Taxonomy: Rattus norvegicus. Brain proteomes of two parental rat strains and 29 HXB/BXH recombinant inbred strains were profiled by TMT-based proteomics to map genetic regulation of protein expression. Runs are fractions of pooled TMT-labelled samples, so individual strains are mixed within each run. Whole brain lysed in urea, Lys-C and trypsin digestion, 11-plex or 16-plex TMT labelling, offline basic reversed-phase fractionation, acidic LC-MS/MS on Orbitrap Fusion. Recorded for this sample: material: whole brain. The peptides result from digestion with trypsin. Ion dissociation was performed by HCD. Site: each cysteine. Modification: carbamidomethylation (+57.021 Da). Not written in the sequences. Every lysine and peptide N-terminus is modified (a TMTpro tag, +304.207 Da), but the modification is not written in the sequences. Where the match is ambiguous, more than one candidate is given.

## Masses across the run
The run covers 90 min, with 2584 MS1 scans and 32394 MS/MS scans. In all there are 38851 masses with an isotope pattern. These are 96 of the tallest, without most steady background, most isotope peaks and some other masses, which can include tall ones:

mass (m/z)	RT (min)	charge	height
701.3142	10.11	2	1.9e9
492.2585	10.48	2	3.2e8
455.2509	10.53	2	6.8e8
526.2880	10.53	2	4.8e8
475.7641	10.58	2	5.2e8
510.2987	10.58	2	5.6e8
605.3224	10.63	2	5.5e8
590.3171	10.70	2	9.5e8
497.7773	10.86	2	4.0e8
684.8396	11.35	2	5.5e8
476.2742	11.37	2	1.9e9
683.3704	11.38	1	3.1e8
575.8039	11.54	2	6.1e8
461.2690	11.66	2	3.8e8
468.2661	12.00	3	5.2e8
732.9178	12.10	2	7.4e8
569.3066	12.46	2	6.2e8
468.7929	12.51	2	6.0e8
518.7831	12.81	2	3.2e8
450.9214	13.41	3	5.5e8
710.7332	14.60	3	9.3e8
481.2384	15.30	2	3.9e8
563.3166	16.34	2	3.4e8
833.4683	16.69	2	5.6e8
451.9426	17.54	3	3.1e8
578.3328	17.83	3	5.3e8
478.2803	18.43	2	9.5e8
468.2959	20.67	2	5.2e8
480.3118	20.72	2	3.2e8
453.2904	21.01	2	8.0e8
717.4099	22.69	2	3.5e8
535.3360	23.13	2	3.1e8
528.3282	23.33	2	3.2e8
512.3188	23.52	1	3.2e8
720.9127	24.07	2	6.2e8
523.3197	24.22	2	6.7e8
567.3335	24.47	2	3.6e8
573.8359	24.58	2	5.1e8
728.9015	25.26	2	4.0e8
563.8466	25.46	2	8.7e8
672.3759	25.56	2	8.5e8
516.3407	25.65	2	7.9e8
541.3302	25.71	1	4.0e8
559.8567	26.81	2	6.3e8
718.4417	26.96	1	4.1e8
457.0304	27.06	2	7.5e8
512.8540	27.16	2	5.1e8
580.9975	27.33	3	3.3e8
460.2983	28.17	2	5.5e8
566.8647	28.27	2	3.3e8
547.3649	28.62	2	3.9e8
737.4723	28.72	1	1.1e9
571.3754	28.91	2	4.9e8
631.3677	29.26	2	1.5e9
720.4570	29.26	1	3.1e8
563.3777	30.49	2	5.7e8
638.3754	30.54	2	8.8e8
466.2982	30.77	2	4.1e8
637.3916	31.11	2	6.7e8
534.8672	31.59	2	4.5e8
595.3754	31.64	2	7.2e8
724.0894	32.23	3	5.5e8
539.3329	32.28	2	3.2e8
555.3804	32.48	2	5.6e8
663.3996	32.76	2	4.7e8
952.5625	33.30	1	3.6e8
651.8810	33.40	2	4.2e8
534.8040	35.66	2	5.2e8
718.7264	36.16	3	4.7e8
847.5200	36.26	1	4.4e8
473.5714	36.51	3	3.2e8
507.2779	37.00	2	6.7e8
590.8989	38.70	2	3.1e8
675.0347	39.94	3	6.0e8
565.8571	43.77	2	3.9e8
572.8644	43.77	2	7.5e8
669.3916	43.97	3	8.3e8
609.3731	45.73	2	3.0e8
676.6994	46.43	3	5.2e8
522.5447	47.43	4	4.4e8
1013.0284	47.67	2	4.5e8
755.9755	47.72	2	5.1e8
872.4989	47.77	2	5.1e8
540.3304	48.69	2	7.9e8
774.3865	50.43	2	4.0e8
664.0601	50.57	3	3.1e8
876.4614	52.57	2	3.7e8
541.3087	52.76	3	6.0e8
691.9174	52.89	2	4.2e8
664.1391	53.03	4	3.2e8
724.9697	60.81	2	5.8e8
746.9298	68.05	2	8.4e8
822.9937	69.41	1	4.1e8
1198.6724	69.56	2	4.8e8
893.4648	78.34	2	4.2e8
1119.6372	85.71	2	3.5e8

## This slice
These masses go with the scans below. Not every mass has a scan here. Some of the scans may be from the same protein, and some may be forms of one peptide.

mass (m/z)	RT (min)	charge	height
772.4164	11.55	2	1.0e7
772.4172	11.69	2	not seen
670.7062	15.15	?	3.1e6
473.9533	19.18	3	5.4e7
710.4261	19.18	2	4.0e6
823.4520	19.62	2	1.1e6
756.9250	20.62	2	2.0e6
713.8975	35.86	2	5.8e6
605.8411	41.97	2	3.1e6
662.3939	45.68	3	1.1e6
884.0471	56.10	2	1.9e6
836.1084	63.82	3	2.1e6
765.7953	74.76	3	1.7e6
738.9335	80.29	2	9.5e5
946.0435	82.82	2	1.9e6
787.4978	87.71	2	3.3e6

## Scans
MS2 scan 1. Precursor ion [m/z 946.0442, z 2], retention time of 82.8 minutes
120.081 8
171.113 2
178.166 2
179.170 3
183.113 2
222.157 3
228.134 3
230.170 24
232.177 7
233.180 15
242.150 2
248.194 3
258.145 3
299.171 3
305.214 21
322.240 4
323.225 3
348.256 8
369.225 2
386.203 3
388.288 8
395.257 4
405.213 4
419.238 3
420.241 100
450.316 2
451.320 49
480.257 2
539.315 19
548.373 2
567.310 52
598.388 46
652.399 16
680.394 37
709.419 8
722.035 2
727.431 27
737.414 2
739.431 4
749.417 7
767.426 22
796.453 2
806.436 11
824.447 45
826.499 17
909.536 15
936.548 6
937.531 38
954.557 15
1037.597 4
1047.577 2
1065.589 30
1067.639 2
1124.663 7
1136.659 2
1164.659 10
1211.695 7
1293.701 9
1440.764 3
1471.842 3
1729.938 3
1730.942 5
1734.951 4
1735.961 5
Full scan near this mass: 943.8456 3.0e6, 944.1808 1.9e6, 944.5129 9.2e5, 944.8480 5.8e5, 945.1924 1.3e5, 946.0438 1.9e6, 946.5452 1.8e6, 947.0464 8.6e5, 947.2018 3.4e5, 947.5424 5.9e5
Interpretation: DFLSGIQVEFK
How sure: 0.99
From: Vacuolar protein sorting 13 homolog C (Vps13c, A0A8I5ZMR7)
Annotation:
451.320 y1
598.388 y2
727.431 y3
826.499 y4
954.557 y5
1067.639 y6
1124.663 y7
1211.695 y8
1471.842 y10
420.241 b1
567.310 b2
680.394 b3
767.426 b4
824.447 b5
937.531 b6
1065.589 b7
1164.659 b8
1293.701 b9
1440.764 b10
709.419 y3-H2O
936.548 y5-H2O
749.417 b4-H2O
806.436 b5-H2O
1047.577 b7-H2O
539.315 a2
652.399 a3
739.431 a4
796.453 a5
909.536 a6
1037.597 a7
1136.659 a8
171.113 int. GI
228.134 int. QV
242.150 int. IQ
258.145 int. LSG
299.171 int. GIQ
386.203 int. SGIQ
405.213 int. FLSG
120.081 imm(F)
305.214 whole tag

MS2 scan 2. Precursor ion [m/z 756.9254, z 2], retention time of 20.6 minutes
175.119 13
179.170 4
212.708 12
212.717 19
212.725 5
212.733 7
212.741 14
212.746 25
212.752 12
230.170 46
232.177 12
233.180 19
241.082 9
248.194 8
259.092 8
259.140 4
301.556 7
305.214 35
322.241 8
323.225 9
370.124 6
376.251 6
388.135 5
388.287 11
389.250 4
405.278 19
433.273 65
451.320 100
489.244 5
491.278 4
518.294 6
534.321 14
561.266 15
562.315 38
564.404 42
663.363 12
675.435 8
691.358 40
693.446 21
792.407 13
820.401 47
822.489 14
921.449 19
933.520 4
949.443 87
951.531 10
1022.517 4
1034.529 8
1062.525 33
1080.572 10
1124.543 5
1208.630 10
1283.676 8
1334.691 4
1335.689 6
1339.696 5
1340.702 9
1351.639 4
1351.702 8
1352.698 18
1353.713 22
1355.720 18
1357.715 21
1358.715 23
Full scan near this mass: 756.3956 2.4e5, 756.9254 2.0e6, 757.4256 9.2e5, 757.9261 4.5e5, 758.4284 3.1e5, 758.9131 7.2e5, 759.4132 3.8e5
Interpretation: QEEEEIK
How sure: 0.60
Alternative assignments: QEEEELK (prob. 0.35)
From: IQ motif and Sec7 domain ArfGEF 2 (Iqsec2, A0A8I6GKX8)
Annotation (first sequence):
451.320 y1
564.404 y2
693.446 y3
822.489 y4
951.531 y5
1080.572 y6
433.273 b1
562.315 b2
691.358 b3
820.401 b4
949.443 b5
1062.525 b6
675.435 y3-H2O
933.520 y5-H2O
405.278 a1
534.321 a2
663.363 a3
792.407 a4
921.449 a5
1034.529 a6
241.082 int. EE-H2O
259.092 int. EE
370.124 int. EEE-H2O
388.135 int. EEE
305.214 whole tag

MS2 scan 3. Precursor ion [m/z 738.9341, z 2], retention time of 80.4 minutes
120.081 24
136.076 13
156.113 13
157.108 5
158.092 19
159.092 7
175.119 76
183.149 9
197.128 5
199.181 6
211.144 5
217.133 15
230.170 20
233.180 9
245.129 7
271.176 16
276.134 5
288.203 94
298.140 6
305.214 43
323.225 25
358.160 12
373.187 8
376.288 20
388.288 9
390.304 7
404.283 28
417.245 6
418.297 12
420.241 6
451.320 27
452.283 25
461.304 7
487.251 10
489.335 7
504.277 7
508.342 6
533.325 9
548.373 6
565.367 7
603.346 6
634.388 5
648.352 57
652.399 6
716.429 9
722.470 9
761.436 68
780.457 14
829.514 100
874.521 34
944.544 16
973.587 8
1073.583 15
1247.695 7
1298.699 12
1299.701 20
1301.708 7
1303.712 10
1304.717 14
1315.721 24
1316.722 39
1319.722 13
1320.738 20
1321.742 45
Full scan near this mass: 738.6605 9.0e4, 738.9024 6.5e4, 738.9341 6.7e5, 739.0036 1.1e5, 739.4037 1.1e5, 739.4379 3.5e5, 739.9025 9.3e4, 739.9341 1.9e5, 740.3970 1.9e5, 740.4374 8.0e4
Interpretation: VEDLIVSELR
How sure: 0.99
From: Inositol monophosphatase 2 (Impa2, Q8CIN7)
Annotation:
175.119 y1
288.203 y2
417.245 y3
504.277 y4
603.346 y5
716.429 y6
829.514 y7
944.544 y8
1073.583 y9
404.283 b1
533.325 b2
648.352 b3
761.436 b4
874.521 b5
973.587 b6
157.108 y1-H2O
158.092 y1-NH3
271.176 y2-NH3
487.251 y4-NH3
376.288 a1
358.160 int. EDL
305.214 whole tag

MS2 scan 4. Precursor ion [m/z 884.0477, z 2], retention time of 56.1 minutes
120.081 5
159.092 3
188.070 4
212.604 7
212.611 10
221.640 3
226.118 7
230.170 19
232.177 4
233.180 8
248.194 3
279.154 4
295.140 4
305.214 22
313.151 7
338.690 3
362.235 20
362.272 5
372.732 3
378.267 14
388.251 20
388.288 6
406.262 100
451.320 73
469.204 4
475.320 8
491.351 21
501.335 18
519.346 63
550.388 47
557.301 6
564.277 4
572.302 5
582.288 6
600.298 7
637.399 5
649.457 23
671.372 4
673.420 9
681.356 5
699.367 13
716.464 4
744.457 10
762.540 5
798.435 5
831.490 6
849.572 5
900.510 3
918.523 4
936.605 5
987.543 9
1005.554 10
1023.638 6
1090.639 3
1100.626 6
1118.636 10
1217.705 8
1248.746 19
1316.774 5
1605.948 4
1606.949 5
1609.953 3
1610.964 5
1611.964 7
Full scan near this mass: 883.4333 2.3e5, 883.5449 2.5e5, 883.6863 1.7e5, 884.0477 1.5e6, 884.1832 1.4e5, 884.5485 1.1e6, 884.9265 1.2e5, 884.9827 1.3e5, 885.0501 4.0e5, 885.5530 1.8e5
Interpretation: TLPGASSSLVVK
How sure: 0.99
From: CUGBP Elav-like family member 3 (Celf3, A0A8I6AGJ7)
Annotation:
451.320 y1
550.388 y2
649.457 y3
762.540 y4
849.572 y5
936.605 y6
1023.638 y7
1248.746 y10
406.262 b1
519.346 b2
673.420 b4
744.457 b5
831.490 b6
918.523 b7
1005.554 b8
1118.636 b9
1217.705 b10
1316.774 b11
501.335 b2-H2O
900.510 b7-H2O
987.543 b8-H2O
1100.626 b9-H2O
378.267 a1
491.351 a2
716.464 a5
1090.639 a9
226.118 int. PGA
313.151 int. PGAS
305.214 whole tag

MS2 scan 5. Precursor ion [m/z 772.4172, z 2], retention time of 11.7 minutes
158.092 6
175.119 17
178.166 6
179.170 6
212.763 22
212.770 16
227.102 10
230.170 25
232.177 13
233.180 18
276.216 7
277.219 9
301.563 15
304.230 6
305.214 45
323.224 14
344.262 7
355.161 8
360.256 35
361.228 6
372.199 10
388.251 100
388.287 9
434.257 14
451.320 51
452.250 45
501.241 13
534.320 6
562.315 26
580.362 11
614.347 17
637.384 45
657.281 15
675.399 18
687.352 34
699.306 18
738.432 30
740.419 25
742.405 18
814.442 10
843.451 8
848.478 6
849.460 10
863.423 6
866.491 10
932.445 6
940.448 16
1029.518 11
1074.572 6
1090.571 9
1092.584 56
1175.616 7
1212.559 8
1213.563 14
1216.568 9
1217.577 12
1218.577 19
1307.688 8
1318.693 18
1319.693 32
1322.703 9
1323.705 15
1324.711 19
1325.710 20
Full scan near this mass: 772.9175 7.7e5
Interpretation: M(ox)PEQTGEK
How sure: 0.99
From: Large ribosomal subunit protein eL30 (Rpl30, P62890)
Annotation:
451.320 y1
580.362 y2
637.384 y3
738.432 y4
866.491 y5
1092.584 y7
452.250 b1
848.478 y5-H2O
849.460 y5-NH3
1074.572 y7-H2O
614.347 b3-CH4SO
742.405 b4-CH4SO
843.451 b5-CH4SO
1029.518 b7-CH4SO
740.419 p-CH4SO++
355.161 int. PEQ
305.214 whole tag

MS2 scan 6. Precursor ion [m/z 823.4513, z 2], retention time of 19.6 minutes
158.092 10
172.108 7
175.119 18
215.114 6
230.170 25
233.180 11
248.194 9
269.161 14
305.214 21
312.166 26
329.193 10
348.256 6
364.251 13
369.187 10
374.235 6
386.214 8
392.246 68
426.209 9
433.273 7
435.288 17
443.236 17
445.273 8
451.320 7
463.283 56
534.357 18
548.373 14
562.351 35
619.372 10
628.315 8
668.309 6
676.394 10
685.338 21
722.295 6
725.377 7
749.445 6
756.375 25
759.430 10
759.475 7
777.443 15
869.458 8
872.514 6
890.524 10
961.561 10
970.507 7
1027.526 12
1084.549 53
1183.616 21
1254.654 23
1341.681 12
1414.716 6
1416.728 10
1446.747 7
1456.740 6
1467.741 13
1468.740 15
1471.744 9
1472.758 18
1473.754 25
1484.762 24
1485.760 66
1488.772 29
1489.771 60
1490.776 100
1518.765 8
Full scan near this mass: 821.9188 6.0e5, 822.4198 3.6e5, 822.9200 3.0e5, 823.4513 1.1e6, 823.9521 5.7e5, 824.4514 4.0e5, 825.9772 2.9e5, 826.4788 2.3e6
Interpretation: SAVGGTLAGGQGGPGR
How sure: 0.99
From: SH3 and multiple ankyrin repeat domains 3 (Shank3, A0A0U1RRP5)
Annotation:
175.119 y1
329.193 y3
386.214 y4
443.236 y5
628.315 y7
685.338 y8
756.375 y9
869.458 y10
970.507 y11
1027.526 y12
1084.549 y13
1183.616 y14
1254.654 y15
392.246 b1
463.283 b2
562.351 b3
619.372 b4
676.394 b5
777.443 b6
890.524 b7
961.561 b8
158.092 y1-NH3
215.114 y2-NH3
312.166 y3-NH3
369.187 y4-NH3
426.209 y5-NH3
668.309 y8-NH3
445.273 b2-H2O
759.430 b6-H2O
872.514 b7-H2O
364.251 a1
435.288 a2
534.357 a3
749.445 a6
305.214 whole tag

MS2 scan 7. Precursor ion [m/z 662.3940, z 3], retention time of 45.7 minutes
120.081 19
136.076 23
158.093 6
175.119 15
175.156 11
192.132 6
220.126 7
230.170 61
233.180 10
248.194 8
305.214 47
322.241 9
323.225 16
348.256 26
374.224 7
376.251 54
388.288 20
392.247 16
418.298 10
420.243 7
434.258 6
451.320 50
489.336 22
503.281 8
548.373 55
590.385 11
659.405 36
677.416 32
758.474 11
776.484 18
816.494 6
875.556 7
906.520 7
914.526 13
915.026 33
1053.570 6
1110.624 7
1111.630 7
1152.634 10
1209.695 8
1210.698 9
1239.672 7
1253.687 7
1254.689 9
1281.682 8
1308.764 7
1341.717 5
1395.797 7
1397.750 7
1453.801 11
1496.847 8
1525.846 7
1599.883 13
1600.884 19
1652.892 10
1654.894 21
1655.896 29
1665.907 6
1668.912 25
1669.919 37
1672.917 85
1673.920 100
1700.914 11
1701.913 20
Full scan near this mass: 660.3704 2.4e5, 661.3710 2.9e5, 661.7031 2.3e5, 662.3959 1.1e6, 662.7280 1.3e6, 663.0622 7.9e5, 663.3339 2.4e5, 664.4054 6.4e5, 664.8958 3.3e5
Interpretation: ALTSVVNYREPK
How sure: 0.99
From: Cullin 2 (Cul2, D4A0H4)
Annotation:
451.320 y1
548.373 y2
1110.624 y6
1209.695 y7
1395.797 y9
1496.847 y10
376.251 b1
489.336 b2
590.385 b3
677.416 b4
776.484 b5
875.556 b6
1308.764 b9
816.494 y4-NH3
659.405 b4-H2O
758.474 b5-H2O
348.256 a1
136.076 imm(Y)
305.214 whole tag
1111.630 y6 13C
1210.698 y7 13C

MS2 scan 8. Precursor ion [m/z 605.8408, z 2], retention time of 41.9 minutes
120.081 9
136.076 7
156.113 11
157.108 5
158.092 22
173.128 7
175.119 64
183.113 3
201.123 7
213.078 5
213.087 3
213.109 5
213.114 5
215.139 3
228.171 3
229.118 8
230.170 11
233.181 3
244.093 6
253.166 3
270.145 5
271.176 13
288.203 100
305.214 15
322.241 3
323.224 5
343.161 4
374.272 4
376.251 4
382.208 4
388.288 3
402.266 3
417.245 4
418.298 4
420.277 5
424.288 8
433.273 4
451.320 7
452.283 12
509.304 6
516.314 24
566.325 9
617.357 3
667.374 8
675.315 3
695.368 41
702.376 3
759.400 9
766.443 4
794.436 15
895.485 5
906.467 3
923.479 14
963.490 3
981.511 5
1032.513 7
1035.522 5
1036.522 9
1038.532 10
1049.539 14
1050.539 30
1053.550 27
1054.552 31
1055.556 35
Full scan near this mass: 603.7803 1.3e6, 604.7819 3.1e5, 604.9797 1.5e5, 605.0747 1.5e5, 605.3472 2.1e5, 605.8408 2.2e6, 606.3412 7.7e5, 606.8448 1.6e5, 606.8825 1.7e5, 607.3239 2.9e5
Interpretation: FGGEVELR
How sure: 0.99
From: Ribose-5-phosphate isomerase (Rpia, D4A7L6)
Annotation:
175.119 y1
288.203 y2
417.245 y3
516.314 y4
702.376 y6
759.400 y7
452.283 b1
509.304 b2
566.325 b3
695.368 b4
794.436 b5
923.479 b6
157.108 y1-H2O
158.092 y1-NH3
271.176 y2-NH3
424.288 a1
667.374 a4
766.443 a5
895.485 a6
201.123 int. EV-CO
229.118 int. EV
244.093 int. GGE
343.161 int. GGEV
120.081 imm(F)
305.214 whole tag

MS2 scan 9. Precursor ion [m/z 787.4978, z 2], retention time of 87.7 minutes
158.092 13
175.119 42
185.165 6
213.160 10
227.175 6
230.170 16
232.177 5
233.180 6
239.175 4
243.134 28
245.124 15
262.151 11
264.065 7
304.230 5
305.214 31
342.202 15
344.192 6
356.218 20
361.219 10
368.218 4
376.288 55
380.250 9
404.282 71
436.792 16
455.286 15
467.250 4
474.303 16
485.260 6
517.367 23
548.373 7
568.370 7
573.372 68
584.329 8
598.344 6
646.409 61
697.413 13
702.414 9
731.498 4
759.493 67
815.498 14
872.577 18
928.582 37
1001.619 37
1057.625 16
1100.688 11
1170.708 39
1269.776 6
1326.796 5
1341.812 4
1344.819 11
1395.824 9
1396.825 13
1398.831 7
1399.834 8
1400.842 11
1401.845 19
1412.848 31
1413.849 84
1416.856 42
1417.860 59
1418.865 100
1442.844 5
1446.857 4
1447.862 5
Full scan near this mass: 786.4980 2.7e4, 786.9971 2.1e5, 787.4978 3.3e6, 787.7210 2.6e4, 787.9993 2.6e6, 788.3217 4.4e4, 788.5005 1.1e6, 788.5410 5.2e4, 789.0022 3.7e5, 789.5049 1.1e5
Interpretation: VLEILEVLVSR
How sure: 0.99
From: RILP-like protein 1 (Rilpl1, D3ZUQ0)
Annotation:
175.119 y1
262.151 y2
361.219 y3
474.303 y4
573.372 y5
702.414 y6
815.498 y7
928.582 y8
1057.625 y9
1170.708 y10
404.282 b1
517.367 b2
646.409 b3
759.493 b4
872.577 b5
1001.619 b6
1100.688 b7
158.092 y1-NH3
245.124 y2-NH3
344.192 y3-NH3
376.288 a1
731.498 a4
185.165 int. VL-CO
213.160 int. VL
227.175 int. IL
243.134 int. LE
342.202 int. LEV
356.218 int. LEI
455.286 int. ILEV
485.260 int. EILE
305.214 whole tag

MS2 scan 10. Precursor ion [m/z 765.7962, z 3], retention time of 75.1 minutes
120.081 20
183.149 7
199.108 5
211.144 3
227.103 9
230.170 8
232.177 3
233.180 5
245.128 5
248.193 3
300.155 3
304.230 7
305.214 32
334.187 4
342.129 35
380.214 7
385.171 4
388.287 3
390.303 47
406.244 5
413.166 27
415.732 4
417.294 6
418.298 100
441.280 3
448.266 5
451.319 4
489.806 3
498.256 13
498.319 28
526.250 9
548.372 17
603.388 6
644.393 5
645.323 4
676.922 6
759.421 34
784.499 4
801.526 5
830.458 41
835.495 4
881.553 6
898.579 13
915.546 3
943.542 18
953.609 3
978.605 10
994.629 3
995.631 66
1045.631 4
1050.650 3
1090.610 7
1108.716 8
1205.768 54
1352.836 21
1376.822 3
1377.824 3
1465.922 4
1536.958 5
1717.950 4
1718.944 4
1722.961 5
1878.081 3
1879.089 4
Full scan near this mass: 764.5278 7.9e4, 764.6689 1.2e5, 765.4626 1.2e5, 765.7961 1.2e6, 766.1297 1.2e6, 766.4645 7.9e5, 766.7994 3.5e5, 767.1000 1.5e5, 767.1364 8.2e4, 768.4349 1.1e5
Interpretation: LPEDAIFPLPPPRPK
How sure: 0.99
From: Golgi associated, gamma adaptin ear containing, ARF binding protein 1 (Gga1, A0A8I6GLY6)
Annotation:
451.319 y1
548.372 y2
801.526 y4
898.579 y5
995.631 y6
498.319 y6++
1108.716 y7
1205.768 y8
603.388 y8++
1352.836 y9
676.922 y9++
1465.922 y10
1536.958 y11
1878.081 y14
418.298 b1
644.393 b3
759.421 b4
830.458 b5
943.542 b6
1090.610 b7
784.499 y4-NH3
881.553 y5-NH3
441.280 y5-NH3++
978.605 y6-NH3
489.806 y6-NH3++
390.303 a1
915.546 a6
183.149 int. PL-CO
199.108 int. PE-CO
211.144 int. PL
227.103 int. PE
245.128 int. FP
300.155 int. DAI
342.129 int. PED
413.166 int. PEDA
448.266 int. PPPR
526.250 int. PEDAI
120.081 imm(F)
305.214 whole tag
1879.089 y14 13C

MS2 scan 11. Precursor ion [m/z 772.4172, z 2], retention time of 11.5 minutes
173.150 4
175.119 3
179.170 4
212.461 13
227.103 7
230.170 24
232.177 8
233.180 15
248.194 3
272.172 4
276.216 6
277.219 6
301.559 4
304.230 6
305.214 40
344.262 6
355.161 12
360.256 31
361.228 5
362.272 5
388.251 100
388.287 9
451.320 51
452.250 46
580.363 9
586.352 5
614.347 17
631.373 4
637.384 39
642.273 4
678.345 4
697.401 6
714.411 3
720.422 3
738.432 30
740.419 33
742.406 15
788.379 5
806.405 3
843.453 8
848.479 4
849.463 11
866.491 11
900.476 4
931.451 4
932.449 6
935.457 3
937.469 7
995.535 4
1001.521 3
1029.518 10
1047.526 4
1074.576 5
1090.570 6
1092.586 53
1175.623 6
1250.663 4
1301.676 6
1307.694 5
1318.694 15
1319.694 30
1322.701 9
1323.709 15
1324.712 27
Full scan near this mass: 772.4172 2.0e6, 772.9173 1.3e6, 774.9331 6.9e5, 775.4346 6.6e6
The same precursor as scan 5 and at about the same time. The peaks in common include scan 5's b1, y1, y2, y3, y4, y5 and y7.
Interpretation: M(ox)PEQTGEK
How sure: 0.99
From: Large ribosomal subunit protein eL30 (Rpl30, P62890)
Annotation:
451.320 y1
580.363 y2
637.384 y3
738.432 y4
866.491 y5
995.535 y6
1092.586 y7
452.250 b1
678.345 b3
806.405 b4
720.422 y4-H2O
848.479 y5-H2O
849.463 y5-NH3
1074.576 y7-H2O
614.347 b3-CH4SO
742.406 b4-CH4SO
843.453 b5-CH4SO
900.476 b6-CH4SO
1029.518 b7-CH4SO
740.419 p-CH4SO++
355.161 int. PEQ
642.273 int. PEQTGE
305.214 whole tag

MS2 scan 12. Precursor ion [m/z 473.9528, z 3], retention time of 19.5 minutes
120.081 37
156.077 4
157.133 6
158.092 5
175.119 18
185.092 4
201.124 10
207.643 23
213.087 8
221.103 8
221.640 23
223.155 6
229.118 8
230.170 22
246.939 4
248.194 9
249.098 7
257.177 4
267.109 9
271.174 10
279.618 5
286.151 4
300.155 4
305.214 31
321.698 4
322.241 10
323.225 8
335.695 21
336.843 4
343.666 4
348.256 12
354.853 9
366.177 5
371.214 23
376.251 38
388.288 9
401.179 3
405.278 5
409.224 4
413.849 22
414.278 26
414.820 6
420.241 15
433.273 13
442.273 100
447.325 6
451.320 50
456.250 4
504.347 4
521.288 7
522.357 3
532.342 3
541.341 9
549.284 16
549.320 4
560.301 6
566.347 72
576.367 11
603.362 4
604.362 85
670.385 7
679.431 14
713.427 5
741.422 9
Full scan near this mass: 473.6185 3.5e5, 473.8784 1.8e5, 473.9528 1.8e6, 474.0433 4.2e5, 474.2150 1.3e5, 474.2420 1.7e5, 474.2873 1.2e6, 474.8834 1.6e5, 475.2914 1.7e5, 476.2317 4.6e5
Interpretation: HVEAIDK
How sure: 0.98
From: Leucine-rich repeat-containing protein 1 (Lrrc1, G3V6R4)
Annotation:
451.320 y1
566.347 y2
679.431 y3
442.273 b1
221.640 b1++
541.341 b2
271.174 b2++
670.385 b3
335.695 b3++
741.422 b4
371.214 b4++
549.320 y2-NH3
414.278 a1
713.427 a4
300.155 int. VEA
305.214 whole tag

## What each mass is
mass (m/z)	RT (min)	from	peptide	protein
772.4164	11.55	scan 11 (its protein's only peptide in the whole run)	M(ox)PEQTGEK	Rpl30 (rests on one peptide)
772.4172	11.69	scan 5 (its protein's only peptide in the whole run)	M(ox)PEQTGEK	Rpl30 (rests on one peptide)
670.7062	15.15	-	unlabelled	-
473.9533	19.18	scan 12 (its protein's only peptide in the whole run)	HVEAIDK	Lrrc1 (rests on one peptide)
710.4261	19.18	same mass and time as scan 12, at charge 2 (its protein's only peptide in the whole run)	HVEAIDK	Lrrc1 (rests on one peptide)
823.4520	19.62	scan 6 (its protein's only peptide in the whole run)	SAVGGTLAGGQGGPGR	Shank3 (rests on one peptide)
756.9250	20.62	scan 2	QEEEEIK (I or L uncertain)	Iqsec2
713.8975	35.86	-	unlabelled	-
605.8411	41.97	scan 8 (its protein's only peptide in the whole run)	FGGEVELR	Rpia (rests on one peptide)
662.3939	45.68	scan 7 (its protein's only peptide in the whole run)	ALTSVVNYREPK	Cul2 (rests on one peptide)
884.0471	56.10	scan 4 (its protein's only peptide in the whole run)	TLPGASSSLVVK	Celf3 (rests on one peptide)
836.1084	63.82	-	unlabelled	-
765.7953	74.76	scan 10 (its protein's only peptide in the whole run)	LPEDAIFPLPPPRPK	Gga1 (rests on one peptide)
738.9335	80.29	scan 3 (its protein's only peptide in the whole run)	VEDLIVSELR	Impa2 (rests on one peptide)
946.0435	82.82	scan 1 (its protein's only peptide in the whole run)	DFLSGIQVEFK	Vps13c (rests on one peptide)
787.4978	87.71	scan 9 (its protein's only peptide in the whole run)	VLEILEVLVSR	Rilpl1 (rests on one peptide)